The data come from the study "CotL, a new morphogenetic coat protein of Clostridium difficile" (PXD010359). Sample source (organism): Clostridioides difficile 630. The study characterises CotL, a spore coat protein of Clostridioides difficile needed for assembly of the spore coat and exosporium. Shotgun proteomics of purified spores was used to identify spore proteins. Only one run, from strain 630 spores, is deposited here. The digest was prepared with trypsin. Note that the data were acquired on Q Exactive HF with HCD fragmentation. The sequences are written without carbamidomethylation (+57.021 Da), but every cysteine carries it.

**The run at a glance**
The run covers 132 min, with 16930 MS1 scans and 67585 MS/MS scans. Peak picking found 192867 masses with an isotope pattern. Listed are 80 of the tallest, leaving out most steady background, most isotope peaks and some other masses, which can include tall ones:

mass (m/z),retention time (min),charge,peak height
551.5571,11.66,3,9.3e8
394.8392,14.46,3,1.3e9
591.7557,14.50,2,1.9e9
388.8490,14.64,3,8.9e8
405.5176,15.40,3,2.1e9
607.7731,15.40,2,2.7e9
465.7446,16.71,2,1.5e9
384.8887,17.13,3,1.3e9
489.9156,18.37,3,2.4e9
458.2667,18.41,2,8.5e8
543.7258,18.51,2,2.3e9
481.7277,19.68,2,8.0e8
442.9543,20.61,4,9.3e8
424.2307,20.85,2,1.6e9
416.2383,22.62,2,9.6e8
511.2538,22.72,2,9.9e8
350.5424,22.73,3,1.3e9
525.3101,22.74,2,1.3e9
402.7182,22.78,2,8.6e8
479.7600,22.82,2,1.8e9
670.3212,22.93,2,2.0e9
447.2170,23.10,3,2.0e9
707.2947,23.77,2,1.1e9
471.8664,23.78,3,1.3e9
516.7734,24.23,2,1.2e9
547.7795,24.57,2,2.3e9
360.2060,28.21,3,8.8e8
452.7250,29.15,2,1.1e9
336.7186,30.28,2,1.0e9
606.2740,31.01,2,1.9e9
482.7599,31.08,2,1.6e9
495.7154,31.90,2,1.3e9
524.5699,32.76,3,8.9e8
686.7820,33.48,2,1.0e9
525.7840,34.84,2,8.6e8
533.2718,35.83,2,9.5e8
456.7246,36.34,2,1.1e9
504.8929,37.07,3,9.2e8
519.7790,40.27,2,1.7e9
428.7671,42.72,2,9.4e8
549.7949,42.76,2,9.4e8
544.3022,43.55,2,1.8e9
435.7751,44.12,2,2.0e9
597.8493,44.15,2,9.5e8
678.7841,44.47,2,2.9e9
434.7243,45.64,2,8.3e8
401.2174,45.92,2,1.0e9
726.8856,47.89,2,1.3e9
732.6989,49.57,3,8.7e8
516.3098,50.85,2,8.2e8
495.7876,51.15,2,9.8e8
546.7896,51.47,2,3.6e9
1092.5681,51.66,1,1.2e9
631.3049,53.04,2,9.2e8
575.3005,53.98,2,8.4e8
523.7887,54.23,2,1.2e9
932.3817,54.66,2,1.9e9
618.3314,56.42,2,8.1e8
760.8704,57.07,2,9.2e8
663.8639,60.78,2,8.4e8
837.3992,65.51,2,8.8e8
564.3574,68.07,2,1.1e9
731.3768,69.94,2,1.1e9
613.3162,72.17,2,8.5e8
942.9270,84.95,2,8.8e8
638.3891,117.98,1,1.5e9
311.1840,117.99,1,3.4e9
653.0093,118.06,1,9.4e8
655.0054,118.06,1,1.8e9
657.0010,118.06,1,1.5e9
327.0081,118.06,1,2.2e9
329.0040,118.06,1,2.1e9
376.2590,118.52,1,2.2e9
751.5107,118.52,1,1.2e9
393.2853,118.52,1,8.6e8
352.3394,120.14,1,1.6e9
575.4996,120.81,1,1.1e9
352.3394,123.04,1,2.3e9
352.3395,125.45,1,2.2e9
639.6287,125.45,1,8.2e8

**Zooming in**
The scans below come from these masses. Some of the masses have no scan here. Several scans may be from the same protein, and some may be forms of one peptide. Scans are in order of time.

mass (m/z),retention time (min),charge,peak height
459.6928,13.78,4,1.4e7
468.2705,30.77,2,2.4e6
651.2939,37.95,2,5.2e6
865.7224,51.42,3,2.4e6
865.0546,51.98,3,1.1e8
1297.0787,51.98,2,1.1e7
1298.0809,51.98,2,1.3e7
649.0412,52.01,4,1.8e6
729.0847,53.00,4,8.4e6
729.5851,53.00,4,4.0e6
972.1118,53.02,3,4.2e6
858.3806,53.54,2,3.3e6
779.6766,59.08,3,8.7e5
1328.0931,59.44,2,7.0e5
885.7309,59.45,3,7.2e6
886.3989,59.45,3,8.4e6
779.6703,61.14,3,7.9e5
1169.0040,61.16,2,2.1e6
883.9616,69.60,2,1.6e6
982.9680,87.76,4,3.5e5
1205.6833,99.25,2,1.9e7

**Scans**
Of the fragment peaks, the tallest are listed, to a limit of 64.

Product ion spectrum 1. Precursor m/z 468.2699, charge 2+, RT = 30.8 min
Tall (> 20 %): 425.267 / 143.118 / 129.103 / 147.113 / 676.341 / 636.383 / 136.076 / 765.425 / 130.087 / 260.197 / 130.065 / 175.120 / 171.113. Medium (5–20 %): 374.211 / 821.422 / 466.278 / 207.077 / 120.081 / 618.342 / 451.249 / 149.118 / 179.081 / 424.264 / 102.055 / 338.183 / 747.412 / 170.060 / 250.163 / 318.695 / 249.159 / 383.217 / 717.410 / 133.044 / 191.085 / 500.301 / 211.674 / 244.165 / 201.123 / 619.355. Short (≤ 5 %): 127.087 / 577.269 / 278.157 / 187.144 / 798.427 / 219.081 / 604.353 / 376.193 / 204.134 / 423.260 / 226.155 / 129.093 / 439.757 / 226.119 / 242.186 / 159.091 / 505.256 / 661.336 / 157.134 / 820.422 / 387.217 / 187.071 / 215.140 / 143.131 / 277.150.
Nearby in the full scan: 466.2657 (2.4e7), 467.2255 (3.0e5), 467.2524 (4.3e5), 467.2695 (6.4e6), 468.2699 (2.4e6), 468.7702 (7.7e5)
Marked peaks: 175.12: y1; 338.18: y2; 466.28: y3; 636.38: y5; 318.70: y5(2+); 765.43: y6; 383.22: y6(2+); 439.76: y7(2+); 171.11: b2; 619.36: y5-NH3; 747.41: y6-H2O; 374.21: y6-H2O(2+); 143.12: a2; 102.06: imm E; 136.08: imm Y
Putative IDs:
1. GLEGLKYR (confidence 90%)
Source protein: Pyruvate:ferredoxin oxidoreductase (pfo, Q183B6)

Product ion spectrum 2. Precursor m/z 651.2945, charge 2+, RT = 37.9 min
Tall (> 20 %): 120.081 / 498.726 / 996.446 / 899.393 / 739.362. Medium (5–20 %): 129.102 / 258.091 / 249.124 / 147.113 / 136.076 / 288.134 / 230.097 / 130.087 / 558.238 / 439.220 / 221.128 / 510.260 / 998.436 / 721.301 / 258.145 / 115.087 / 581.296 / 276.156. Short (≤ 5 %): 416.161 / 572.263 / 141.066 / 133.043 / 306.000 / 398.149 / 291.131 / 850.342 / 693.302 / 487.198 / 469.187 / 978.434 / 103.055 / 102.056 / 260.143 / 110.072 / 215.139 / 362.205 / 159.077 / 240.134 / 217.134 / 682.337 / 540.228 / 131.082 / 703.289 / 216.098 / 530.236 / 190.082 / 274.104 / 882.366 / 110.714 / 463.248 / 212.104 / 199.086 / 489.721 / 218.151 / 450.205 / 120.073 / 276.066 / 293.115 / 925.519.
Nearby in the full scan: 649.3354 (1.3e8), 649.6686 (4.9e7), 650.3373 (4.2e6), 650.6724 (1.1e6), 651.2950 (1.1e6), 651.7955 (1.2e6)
Marked peaks: 147.11: y1; 276.16: y2; 439.22: y3; 510.26: y4; 581.30: y5; 682.34: y6; 739.36: y7; 899.39: y8; 450.21: y8(2+); 996.45: y9; 498.73: y9(2+); 572.26: y10(2+); 159.08: b2; 721.30: b7; 129.10: y1-H2O; 130.09: y1-NH3; 258.15: y2-H2O; 882.37: y8-NH3; 978.43: y9-H2O; 489.72: y9-H2O(2+); 141.07: b2-H2O; 288.13: b3-H2O; 703.29: b7-H2O; 131.08: a2; 693.30: a7; 221.13: internal TF-CO; 230.10: internal PC-CO; 249.12: internal TF; 258.09: internal PC; 293.12: internal YE; 416.16: internal PCGT; 487.20: internal PCGTA; 558.24: internal PCGTAA; 102.06: imm E; 120.08: imm F; 133.04: imm C(cam); 136.08: imm Y
Putative IDs:
1. GTFPCGTAAYEK (confidence 99%)
Source protein: Pyruvate:ferredoxin oxidoreductase (pfo, Q183B6)

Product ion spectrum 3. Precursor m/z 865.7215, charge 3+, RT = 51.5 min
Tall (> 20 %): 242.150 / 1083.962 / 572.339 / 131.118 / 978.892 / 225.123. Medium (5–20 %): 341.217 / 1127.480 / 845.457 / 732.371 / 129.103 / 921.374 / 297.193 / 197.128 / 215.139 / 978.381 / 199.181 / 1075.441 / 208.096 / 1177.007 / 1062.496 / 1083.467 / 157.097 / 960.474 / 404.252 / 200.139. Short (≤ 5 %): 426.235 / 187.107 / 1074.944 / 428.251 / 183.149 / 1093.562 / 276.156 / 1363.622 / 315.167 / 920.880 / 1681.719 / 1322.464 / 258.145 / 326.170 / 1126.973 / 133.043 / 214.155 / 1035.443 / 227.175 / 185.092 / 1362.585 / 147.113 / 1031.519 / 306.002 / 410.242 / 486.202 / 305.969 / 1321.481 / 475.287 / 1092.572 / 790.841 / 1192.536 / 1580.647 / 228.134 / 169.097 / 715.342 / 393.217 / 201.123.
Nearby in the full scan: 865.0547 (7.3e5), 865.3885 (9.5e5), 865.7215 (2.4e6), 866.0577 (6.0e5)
Marked peaks: 147.11: y1; 276.16: y2; 404.25: y3; 475.29: y4; 572.34: y5; 732.37: y6; 845.46: y7; 960.47: y8; 1031.52: y9; 1363.62: y12; 1580.65: y14; 790.84: y14(2+); 1681.72: y15; 921.37: y16(2+); 978.89: y17(2+); 1035.44: y18(2+); 1083.96: y19(2+); 1127.48: y20(2+); 1177.01: y21(2+); 242.15: b2; 341.22: b3; 428.25: b4; 129.10: y1-H2O; 258.15: y2-H2O; 715.34: y6-NH3; 1074.94: y19-H2O(2+); 1075.44: y19-NH3(2+); 225.12: b2-NH3; 410.24: b4-H2O; 214.16: a2; 157.10: internal SP-CO; 169.10: internal PA; 185.09: internal SP; 187.11: internal VS; 200.14: internal AK; 228.13: internal QV; 297.19: internal PAK; 315.17: internal QVS; 326.17: internal PLD; 426.24: internal PAKE; 486.20: internal PLDC; 133.04: imm C(cam)
Putative IDs:
1. IQVSPLDCTGCGN(deam)CADICPAKEK with an M+1 precursor (confidence 90%)
Source protein: Pyruvate:ferredoxin oxidoreductase (pfo, Q183B6)

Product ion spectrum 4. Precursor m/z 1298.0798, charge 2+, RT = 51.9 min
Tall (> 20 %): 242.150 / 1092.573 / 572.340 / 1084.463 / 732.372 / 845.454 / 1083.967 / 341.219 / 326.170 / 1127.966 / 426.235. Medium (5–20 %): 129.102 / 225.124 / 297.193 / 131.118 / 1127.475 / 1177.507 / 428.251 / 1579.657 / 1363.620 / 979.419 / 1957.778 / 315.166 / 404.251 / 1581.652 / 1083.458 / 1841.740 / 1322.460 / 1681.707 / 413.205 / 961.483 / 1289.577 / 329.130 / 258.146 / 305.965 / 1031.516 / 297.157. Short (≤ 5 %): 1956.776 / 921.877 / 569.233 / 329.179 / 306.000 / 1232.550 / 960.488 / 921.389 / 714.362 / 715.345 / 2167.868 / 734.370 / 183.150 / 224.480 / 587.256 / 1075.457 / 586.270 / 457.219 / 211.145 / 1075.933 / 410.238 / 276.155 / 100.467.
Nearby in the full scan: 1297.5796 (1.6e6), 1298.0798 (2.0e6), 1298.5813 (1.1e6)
Marked peaks: 276.16: y2; 404.25: y3; 572.34: y5; 732.37: y6; 845.45: y7; 960.49: y8; 1031.52: y9; 1363.62: y12; 1681.71: y15; 1841.74: y16; 1956.78: y17; 1083.97: y19(2+); 1127.48: y20(2+); 242.15: b2; 341.22: b3; 428.25: b4; 129.10: y1-H2O; 258.15: y2-H2O; 714.36: y6-H2O; 715.35: y6-NH3; 1075.46: y19-NH3(2+); 225.12: b2-NH3; 410.24: b4-H2O; 183.15: internal PL-CO; 211.15: internal PL; 297.16: internal QVS-H2O; 297.19: internal PAK; 315.17: internal QVS; 326.17: internal PLD; 329.13: internal CPA; 413.21: internal SPLD; 426.24: internal PAKE; 961.48: y8 isotope; 1084.46: y19(2+) isotope; 1957.78: y17 isotope
Putative IDs:
1. IQVSPLDCTGCGN(deam)CADICPAKEK with an M+1 precursor (confidence 85%)
2. IQVSPLDCTGCGNCADICPAKEK with an M+2 precursor (confidence 5%)
The 1 Da shift has two readings: isotope or deamidation.
Source protein: Pyruvate:ferredoxin oxidoreductase (pfo, Q183B6)

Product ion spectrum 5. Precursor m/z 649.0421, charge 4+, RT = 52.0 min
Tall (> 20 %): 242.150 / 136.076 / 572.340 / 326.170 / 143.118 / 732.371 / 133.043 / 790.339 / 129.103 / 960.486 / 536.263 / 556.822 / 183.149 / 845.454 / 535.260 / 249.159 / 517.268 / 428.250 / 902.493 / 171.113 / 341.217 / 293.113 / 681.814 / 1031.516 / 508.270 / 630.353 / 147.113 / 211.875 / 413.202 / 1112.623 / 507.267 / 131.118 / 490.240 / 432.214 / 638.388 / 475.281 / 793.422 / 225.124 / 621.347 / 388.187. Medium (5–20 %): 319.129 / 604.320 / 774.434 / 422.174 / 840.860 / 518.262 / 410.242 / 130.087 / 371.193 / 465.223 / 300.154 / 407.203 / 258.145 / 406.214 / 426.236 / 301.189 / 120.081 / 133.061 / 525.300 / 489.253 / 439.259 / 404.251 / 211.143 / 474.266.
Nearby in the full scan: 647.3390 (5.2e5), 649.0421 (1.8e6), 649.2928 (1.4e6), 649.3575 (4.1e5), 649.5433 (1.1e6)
Marked peaks: 147.11: y1; 404.25: y3; 475.28: y4; 572.34: y5; 732.37: y6; 845.45: y7; 960.49: y8; 1031.52: y9; 681.81: y12(2+); 790.34: y14(2+); 840.86: y15(2+); 242.15: b2; 341.22: b3; 428.25: b4; 525.30: b5; 638.39: b6; 129.10: y1-H2O; 130.09: y1-NH3; 258.15: y2-H2O; 225.12: b2-NH3; 410.24: b4-H2O; 508.27: b5-NH3; 300.15: internal ADI; 326.17: internal PLD; 413.20: internal SPLD; 426.24: internal PAKE; 133.04: imm C(cam)
Putative IDs:
1. IQVSPLDCTGCGNCADICPAKEK (confidence 99%)
Source protein: Pyruvate:ferredoxin oxidoreductase (pfo, Q183B6)

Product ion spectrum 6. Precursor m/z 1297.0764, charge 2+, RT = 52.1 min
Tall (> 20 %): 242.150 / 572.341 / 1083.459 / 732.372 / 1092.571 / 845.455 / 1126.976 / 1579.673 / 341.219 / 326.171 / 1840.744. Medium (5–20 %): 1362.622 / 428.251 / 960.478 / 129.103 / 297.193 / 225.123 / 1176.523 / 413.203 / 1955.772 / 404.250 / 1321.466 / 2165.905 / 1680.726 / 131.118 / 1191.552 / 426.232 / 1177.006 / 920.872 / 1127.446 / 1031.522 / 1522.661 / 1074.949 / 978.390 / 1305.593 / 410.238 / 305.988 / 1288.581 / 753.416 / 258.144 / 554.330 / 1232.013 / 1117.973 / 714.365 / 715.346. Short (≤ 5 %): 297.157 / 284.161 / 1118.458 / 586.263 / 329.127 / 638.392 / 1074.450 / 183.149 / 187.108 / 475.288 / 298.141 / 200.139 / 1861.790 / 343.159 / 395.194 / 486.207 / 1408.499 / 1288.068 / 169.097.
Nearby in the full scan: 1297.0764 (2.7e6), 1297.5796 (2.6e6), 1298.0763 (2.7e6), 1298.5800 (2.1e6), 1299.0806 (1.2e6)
The same neutral mass as scan 5, in a different charge state and at about the same time. Recurring here: that scan's b6, y3, y4, y5, y6, y7, y8 and y9.
Marked peaks: 404.25: y3; 475.29: y4; 572.34: y5; 732.37: y6; 845.46: y7; 960.48: y8; 1031.52: y9; 1191.55: y10; 1305.59: y11; 1362.62: y12; 1579.67: y14; 1680.73: y15; 1840.74: y16; 920.87: y16(2+); 1955.77: y17; 978.39: y17(2+); 2165.91: y19; 1083.46: y19(2+); 1126.98: y20(2+); 242.15: b2; 341.22: b3; 428.25: b4; 638.39: b6; 753.42: b7; 1861.79: b17; 129.10: y1-H2O; 258.14: y2-H2O; 554.33: y5-H2O; 714.37: y6-H2O; 715.35: y6-NH3; 1074.45: y19-H2O(2+); 1074.95: y19-NH3(2+); 1117.97: y20-H2O(2+); 1118.46: y20-NH3(2+); 225.12: b2-NH3; 410.24: b4-H2O; 1288.07: precursor-H2O(2+); 169.10: internal PA; 187.11: internal VS; 200.14: internal AK; 284.16: internal VSP; 297.19: internal PAK; 326.17: internal PLD; 329.13: internal CPA; 413.20: internal SPLD; 426.23: internal PAKE
Putative IDs:
1. IQVSPLDCTGCGNCADICPAKEK (confidence 99%)
Source protein: Pyruvate:ferredoxin oxidoreductase (pfo, Q183B6)

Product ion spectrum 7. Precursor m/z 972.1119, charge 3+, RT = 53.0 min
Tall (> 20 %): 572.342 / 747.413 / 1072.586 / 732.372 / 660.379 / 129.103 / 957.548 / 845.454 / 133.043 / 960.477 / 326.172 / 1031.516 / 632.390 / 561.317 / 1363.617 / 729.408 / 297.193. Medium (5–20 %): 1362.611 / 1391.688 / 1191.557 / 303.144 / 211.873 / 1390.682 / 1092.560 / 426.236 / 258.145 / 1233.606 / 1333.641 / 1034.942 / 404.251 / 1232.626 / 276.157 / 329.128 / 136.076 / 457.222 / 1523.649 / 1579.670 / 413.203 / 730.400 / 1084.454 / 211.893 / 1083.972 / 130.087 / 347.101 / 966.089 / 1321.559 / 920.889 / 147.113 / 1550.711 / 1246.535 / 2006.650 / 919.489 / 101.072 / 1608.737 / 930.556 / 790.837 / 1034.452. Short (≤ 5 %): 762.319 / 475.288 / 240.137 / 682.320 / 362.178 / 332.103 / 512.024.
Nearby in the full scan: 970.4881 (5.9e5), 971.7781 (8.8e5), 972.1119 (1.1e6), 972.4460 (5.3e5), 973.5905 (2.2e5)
Marked peaks: 147.11: y1; 276.16: y2; 404.25: y3; 475.29: y4; 572.34: y5; 732.37: y6; 845.45: y7; 960.48: y8; 1031.52: y9; 1191.56: y10; 1362.61: y12; 1579.67: y14; 920.89: y16(2+); 1034.94: y18(2+); 561.32: b4; 660.38: b5; 747.41: b6; 957.55: b8; 1072.59: b9; 1232.63: b10; 1333.64: b11; 1390.68: b12; 1550.71: b13; 1034.45: b18(2+); 129.10: y1-H2O; 130.09: y1-NH3; 258.15: y2-H2O; 303.14: b2-NH3; 729.41: b6-H2O; 730.40: b6-NH3; 1246.54: b22-NH3(2+); 632.39: a5; 297.19: internal PAK; 326.17: internal PLD; 329.13: internal CPA; 332.10: internal CGN; 347.10: internal CAD; 413.20: internal SPLD; 426.24: internal PAKE; 457.22: internal CPAK; 101.07: imm Q; 133.04: imm C(cam); 136.08: imm Y; 1363.62: y12 isotope; 1391.69: b12 isotope
Putative IDs:
1. YRIQVSPLDCTGCGNCADICPAKEK with an M+2 precursor (confidence 99%)
Source protein: Pyruvate:ferredoxin oxidoreductase (pfo, Q183B6)

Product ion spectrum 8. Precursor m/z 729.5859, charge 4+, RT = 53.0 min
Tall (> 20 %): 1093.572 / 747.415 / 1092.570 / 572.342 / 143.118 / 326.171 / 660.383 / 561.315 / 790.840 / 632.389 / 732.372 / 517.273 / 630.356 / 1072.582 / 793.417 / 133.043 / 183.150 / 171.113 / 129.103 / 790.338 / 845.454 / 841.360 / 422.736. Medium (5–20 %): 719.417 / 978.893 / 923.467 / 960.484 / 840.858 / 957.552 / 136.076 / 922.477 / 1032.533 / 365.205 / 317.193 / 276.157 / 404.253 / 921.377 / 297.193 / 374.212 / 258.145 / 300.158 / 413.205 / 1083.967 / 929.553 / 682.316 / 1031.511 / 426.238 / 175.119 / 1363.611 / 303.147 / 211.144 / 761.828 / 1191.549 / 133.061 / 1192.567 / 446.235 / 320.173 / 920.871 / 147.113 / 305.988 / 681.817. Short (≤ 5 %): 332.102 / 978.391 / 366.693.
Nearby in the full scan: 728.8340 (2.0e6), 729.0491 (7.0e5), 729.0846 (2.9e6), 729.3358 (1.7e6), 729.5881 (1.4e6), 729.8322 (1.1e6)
Marked peaks: 147.11: y1; 276.16: y2; 404.25: y3; 572.34: y5; 732.37: y6; 366.69: y6(2+); 845.45: y7; 960.48: y8; 1031.51: y9; 1191.55: y10; 681.82: y12(2+); 761.83: y13(2+); 790.34: y14(2+); 840.86: y15(2+); 920.87: y16(2+); 978.39: y17(2+); 320.17: b2; 561.32: b4; 660.38: b5; 747.42: b6; 374.21: b6(2+); 422.74: b7(2+); 957.55: b8; 1072.58: b9; 129.10: y1-H2O; 258.15: y2-H2O; 303.15: b2-NH3; 365.21: b6-H2O(2+); 632.39: a5; 719.42: a6; 929.55: a8; 183.15: internal PL-CO; 211.14: internal PL; 297.19: internal PAK; 300.16: internal ADI; 326.17: internal PLD; 332.10: internal CGN; 413.21: internal SPLD; 426.24: internal PAKE; 133.04: imm C(cam); 136.08: imm Y; 682.32: y12(2+) isotope; 790.84: y14(2+) isotope; 841.36: y15(2+) isotope; 921.38: y16(2+) isotope; 978.89: y17(2+) isotope
Putative IDs:
1. YRIQVSPLDCTGCGNCADICPAKEK with an M+3 precursor (confidence 99%)
Source protein: Pyruvate:ferredoxin oxidoreductase (pfo, Q183B6)

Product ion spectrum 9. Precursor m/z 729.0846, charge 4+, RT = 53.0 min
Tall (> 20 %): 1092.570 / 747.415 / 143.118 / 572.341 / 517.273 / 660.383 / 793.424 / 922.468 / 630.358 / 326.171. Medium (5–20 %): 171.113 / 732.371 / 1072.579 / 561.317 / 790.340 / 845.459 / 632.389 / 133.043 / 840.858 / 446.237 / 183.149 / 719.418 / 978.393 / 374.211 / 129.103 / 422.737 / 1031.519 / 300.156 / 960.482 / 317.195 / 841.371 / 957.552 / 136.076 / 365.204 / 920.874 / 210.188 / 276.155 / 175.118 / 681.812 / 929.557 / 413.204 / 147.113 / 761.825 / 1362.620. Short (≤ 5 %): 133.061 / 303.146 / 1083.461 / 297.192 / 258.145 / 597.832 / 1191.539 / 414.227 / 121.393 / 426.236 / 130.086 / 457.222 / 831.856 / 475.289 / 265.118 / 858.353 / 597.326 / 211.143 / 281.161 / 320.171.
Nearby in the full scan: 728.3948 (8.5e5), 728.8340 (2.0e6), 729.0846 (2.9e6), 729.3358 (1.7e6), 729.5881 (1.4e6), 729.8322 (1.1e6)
Marked peaks: 147.11: y1; 276.16: y2; 475.29: y4; 572.34: y5; 732.37: y6; 845.46: y7; 960.48: y8; 1031.52: y9; 1191.54: y10; 1362.62: y12; 681.81: y12(2+); 761.83: y13(2+); 790.34: y14(2+); 840.86: y15(2+); 920.87: y16(2+); 978.39: y17(2+); 1083.46: y19(2+); 320.17: b2; 561.32: b4; 281.16: b4(2+); 660.38: b5; 747.42: b6; 374.21: b6(2+); 422.74: b7(2+); 957.55: b8; 1072.58: b9; 129.10: y1-H2O; 130.09: y1-NH3; 258.15: y2-H2O; 831.86: y15-H2O(2+); 303.15: b2-NH3; 365.20: b6-H2O(2+); 414.23: b7-NH3(2+); 632.39: a5; 719.42: a6; 929.56: a8; 183.15: internal PL-CO; 211.14: internal PL; 297.19: internal PAK; 300.16: internal ADI; 326.17: internal PLD; 413.20: internal SPLD; 426.24: internal PAKE; 457.22: internal CPAK; 133.04: imm C(cam); 136.08: imm Y
Putative IDs:
1. YRIQVSPLDCTGCGNCADICPAKEK with an M+1 precursor (confidence 99%)
Source protein: Pyruvate:ferredoxin oxidoreductase (pfo, Q183B6)

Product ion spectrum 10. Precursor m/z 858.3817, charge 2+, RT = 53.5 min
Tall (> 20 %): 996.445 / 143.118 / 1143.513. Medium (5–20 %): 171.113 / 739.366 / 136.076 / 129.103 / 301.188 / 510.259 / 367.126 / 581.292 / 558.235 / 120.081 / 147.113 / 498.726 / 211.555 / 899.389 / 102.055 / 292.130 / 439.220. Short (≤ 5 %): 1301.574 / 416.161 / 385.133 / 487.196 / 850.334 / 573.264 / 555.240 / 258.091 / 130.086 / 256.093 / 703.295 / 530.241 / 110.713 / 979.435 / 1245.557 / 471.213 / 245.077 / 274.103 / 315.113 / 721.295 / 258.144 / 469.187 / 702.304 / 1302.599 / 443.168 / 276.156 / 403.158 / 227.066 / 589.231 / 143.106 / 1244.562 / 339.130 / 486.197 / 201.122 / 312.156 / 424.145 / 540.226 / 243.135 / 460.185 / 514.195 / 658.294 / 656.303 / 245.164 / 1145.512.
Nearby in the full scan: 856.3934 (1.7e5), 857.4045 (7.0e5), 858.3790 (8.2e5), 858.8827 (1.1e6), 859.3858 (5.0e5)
Relative to scan 2, this peptide measures about 414.17 Da heavier. Recurring here: scan 2's y2, y3, y4, y5, y7, y8, y9 and y9(2+).
Marked peaks: 147.11: y1; 276.16: y2; 439.22: y3; 510.26: y4; 581.29: y5; 739.37: y7; 899.39: y8; 996.45: y9; 498.73: y9(2+); 1143.51: y10; 1244.56: y11; 1301.57: y12; 171.11: b2; 129.10: y1-H2O; 130.09: y1-NH3; 258.14: y2-H2O; 555.24: b6-H2O; 702.30: b7-H2O; 143.12: a2; 227.07: internal ED-H2O; 243.14: internal IE; 245.08: internal ED; 256.09: internal DGT-H2O; 258.09: internal PC; 274.10: internal DGT; 315.11: internal PCG; 416.16: internal PCGT; 487.20: internal PCGTA; 558.24: internal PCGTAA; 102.06: imm E; 120.08: imm F; 136.08: imm Y; 1245.56: y11 isotope
Putative IDs:
1. GIEDGTFPCGTAAYEK (confidence 99%)
Source protein: Pyruvate:ferredoxin oxidoreductase (pfo, Q183B6)

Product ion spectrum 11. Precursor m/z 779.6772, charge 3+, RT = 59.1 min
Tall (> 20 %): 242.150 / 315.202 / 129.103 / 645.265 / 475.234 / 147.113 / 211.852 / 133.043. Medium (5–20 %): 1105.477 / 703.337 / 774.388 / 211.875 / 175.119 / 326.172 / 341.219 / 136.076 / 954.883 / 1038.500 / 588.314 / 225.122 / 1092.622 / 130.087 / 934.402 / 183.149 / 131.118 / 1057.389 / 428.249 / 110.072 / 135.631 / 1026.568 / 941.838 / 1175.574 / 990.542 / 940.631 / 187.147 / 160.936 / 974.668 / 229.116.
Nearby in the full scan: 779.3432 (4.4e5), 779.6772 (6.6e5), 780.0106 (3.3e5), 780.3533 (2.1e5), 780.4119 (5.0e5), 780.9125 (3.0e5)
Marked peaks: 147.11: y1; 315.20: y3; 475.23: y4; 588.31: y5; 703.34: y6; 774.39: y7; 934.40: y8; 1105.48: y10; 954.88: y17(2+); 242.15: b2; 341.22: b3; 428.25: b4; 129.10: y1-H2O; 130.09: y1-NH3; 225.12: b2-NH3; 229.12: internal LD; 326.17: internal PLD; 133.04: imm C(cam)
Putative IDs:
1. IQVSPLDCTGCGNCADICPAK with an M+1 precursor (confidence 99%)
Source protein: Pyruvate:ferredoxin oxidoreductase (pfo, Q183B6)

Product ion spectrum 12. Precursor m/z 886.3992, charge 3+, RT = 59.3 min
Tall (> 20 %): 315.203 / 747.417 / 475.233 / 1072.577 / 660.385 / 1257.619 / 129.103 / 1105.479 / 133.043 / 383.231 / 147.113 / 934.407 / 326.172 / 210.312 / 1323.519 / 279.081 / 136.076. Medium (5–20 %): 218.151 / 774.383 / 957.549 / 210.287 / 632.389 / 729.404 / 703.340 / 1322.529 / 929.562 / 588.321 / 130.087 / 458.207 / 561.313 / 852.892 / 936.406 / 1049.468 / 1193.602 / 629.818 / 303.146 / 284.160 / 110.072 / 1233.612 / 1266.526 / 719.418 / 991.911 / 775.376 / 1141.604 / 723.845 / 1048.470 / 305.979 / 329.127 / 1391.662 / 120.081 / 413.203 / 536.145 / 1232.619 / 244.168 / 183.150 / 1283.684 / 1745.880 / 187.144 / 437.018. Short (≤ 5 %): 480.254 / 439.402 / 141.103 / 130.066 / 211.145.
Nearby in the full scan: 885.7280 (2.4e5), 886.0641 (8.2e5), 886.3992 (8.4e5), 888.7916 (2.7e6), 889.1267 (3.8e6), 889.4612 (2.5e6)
Marked peaks: 147.11: y1; 218.15: y2; 315.20: y3; 475.23: y4; 588.32: y5; 703.34: y6; 774.38: y7; 934.41: y8; 1048.47: y9; 1105.48: y10; 1322.53: y12; 561.31: b4; 660.39: b5; 747.42: b6; 957.55: b8; 1072.58: b9; 1232.62: b10; 129.10: y1-H2O; 130.09: y1-NH3; 458.21: y4-NH3; 303.15: b2-NH3; 729.40: b6-H2O; 852.89: b15-NH3(2+); 632.39: a5; 719.42: a6; 929.56: a8; 183.15: internal PL-CO; 211.15: internal PL; 284.16: internal VSP; 326.17: internal PLD; 329.13: internal CPA; 413.20: internal SPLD; 133.04: imm C(cam); 136.08: imm Y; 1049.47: y9 isotope; 1233.61: b10 isotope
Putative IDs:
1. YRIQVSPLDCTGCGNCADICPAK with an M+2 precursor (confidence 99%)
Source protein: Pyruvate:ferredoxin oxidoreductase (pfo, Q183B6)

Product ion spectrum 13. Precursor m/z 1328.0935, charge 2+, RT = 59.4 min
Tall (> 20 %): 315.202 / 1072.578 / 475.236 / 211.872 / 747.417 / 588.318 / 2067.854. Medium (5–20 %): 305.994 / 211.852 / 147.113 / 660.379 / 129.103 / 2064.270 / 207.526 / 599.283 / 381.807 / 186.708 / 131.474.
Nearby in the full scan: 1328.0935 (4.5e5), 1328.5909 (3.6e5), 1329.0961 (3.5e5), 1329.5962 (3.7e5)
Marked peaks: 147.11: y1; 315.20: y3; 475.24: y4; 588.32: y5; 660.38: b5; 747.42: b6; 1072.58: b9; 2067.85: b18; 129.10: y1-H2O
Putative IDs:
1. YRIQVSPLDCTGCGNCADICPAK (confidence 90%)
Source protein: Pyruvate:ferredoxin oxidoreductase (pfo, Q183B6)

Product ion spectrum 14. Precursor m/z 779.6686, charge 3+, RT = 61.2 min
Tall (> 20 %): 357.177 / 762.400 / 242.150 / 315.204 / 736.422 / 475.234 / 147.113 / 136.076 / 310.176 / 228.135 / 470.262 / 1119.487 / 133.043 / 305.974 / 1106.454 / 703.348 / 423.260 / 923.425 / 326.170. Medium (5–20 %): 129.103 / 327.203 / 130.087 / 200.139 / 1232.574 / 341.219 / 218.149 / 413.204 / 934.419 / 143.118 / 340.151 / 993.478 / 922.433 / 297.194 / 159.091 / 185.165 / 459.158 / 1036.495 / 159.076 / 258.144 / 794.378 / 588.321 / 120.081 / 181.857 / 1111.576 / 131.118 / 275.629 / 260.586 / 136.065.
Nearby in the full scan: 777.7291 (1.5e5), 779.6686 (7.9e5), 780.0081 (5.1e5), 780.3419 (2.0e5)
Compared with scan 6, the neutral mass is about 256.15 Da lighter. Shared peaks include scan 6's b2 and b3. Shifted by that mass: scan 6's y12 to 1106.45 (y10 here).
Marked peaks: 147.11: y1; 218.15: y2; 315.20: y3; 475.23: y4; 588.32: y5; 703.35: y6; 934.42: y8; 1106.45: y10; 242.15: b2; 341.22: b3; 129.10: y1-H2O; 130.09: y1-NH3; 200.14: y2-H2O; 297.19: y3-H2O; 326.17: internal PLD; 413.20: internal SPLD; 133.04: imm C(cam)
Putative IDs:
1. IQVSPLDCTGCGN(deam)CADICPAK (confidence 90%)
Source protein: Pyruvate:ferredoxin oxidoreductase (pfo, Q183B6)

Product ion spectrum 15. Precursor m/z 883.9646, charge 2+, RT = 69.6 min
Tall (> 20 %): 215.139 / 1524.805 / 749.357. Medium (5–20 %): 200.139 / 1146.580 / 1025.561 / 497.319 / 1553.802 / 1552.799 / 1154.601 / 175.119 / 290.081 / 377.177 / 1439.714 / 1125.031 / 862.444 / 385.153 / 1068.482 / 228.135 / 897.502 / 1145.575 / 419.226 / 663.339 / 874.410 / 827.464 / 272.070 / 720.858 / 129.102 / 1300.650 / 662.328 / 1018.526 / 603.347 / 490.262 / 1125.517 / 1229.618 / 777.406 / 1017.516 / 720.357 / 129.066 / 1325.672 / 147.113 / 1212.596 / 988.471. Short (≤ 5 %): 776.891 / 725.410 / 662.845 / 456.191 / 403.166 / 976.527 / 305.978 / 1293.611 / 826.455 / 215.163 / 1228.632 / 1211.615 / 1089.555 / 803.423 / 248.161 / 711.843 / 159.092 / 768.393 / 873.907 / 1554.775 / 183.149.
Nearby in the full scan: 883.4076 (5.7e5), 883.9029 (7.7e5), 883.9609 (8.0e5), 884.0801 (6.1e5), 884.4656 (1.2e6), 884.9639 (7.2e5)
Marked peaks: 215.14: y2; 228.14: b2; 497.32: b4; 725.41: b6; 826.46: b7; 897.50: b8; 1025.56: b9; 1154.60: b10; 1211.62: b11; 1325.67: b12; 663.34: b12(2+); 1439.71: b13; 720.36: b13(2+); 1552.80: b14; 776.89: b14(2+); 711.84: b13-NH3(2+); 768.39: b14-NH3(2+); 200.14: a2; 1524.81: a14; 720.86: b13(2+) isotope; 1553.80: b14 isotope
Putative IDs:
1. NILRPMTAQEGNNLPV (confidence 99%)
Source protein: Pyruvate:ferredoxin oxidoreductase (pfo, Q183B6)

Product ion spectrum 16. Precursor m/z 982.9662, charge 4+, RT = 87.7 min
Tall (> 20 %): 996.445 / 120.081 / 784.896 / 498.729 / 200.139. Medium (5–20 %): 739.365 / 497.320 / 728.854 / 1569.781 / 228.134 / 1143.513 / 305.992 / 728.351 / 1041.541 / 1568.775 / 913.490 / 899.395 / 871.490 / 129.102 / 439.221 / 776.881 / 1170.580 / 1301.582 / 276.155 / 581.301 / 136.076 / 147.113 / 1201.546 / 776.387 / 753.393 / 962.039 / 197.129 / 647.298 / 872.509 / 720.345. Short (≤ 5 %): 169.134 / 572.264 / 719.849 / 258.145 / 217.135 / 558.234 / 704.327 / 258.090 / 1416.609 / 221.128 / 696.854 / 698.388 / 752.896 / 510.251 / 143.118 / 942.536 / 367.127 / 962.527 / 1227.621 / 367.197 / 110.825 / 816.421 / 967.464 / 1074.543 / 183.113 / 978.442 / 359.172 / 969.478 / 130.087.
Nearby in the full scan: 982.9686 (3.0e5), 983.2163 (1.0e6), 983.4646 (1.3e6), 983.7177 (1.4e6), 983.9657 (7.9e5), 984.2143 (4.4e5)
Compared with scan 10, the neutral mass is about 2213.09 Da heavier. The peaks in common include that scan's y4, y5, y7, y8, y9, y9(2+), y10 and y12.
Marked peaks: 147.11: y1; 276.16: y2; 439.22: y3; 510.25: y4; 581.30: y5; 739.37: y7; 899.40: y8; 996.45: y9; 498.73: y9(2+); 1143.51: y10; 572.26: y10(2+); 1301.58: y12; 1416.61: y13; 228.13: b2; 497.32: b4; 913.49: b8; 1041.54: b9; 1170.58: b10; 1227.62: b11; 728.35: b13(2+); 1568.78: b14; 784.90: b14(2+); 129.10: y1-H2O; 130.09: y1-NH3; 258.15: y2-H2O; 978.44: y9-H2O; 719.85: b13-NH3(2+); 776.39: b14-NH3(2+); 200.14: a2; 169.13: internal PV-CO; 197.13: internal PV; 258.09: internal PC; 558.23: internal PCGTAA; 120.08: imm F; 136.08: imm Y; 720.35: b13-NH3(2+) isotope; 728.85: b13(2+) isotope; 1569.78: b14 isotope
Putative IDs:
1. NILRPM(ox)TAQEGNNLPVSTFNGIEDGTFPCGTAAYEK (confidence 99%)
Source protein: Pyruvate:ferredoxin oxidoreductase (pfo, Q183B6)

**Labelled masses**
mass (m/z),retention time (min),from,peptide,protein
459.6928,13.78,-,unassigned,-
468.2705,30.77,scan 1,GLEGLKYR,pfo
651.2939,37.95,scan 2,GTFPCGTAAYEK,pfo
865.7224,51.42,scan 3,IQVSPLDCTGCGN(deam)CADICPAKEK with an M+1 precursor,pfo
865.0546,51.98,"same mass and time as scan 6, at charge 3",IQVSPLDCTGCGNCADICPAKEK,pfo
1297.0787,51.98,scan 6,IQVSPLDCTGCGNCADICPAKEK,pfo
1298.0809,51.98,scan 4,IQVSPLDCTGCGN(deam)CADICPAKEK with an M+1 precursor,pfo
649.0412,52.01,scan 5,IQVSPLDCTGCGNCADICPAKEK,pfo
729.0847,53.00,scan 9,YRIQVSPLDCTGCGNCADICPAKEK with an M+1 precursor,pfo
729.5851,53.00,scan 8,YRIQVSPLDCTGCGNCADICPAKEK with an M+3 precursor,pfo
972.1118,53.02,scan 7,YRIQVSPLDCTGCGNCADICPAKEK with an M+2 precursor,pfo
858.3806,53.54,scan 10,GIEDGTFPCGTAAYEK,pfo
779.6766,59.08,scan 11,IQVSPLDCTGCGNCADICPAK with an M+1 precursor,pfo
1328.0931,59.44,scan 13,YRIQVSPLDCTGCGNCADICPAK,pfo
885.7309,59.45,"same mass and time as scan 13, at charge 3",YRIQVSPLDCTGCGNCADICPAK,pfo
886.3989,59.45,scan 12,YRIQVSPLDCTGCGNCADICPAK with an M+2 precursor,pfo
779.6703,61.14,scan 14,IQVSPLDCTGCGN(deam)CADICPAK,pfo
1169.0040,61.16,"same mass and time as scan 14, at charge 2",IQVSPLDCTGCGN(deam)CADICPAK,pfo
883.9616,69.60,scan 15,NILRPMTAQEGNNLPV,pfo
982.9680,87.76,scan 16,NILRPM(ox)TAQEGNNLPVSTFNGIEDGTFPCGTAAYEK,pfo
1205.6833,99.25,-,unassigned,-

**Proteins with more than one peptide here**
- Scans 1, 2, 3, 4, 5, 6, 7, 8, 9, 10, 11, 12, 13, 14, 15 and 16: 9 peptides of Pyruvate:ferredoxin oxidoreductase (pfo, Q183B6). These scans cover residues 639-674 and 730-760 of its 1179 residues.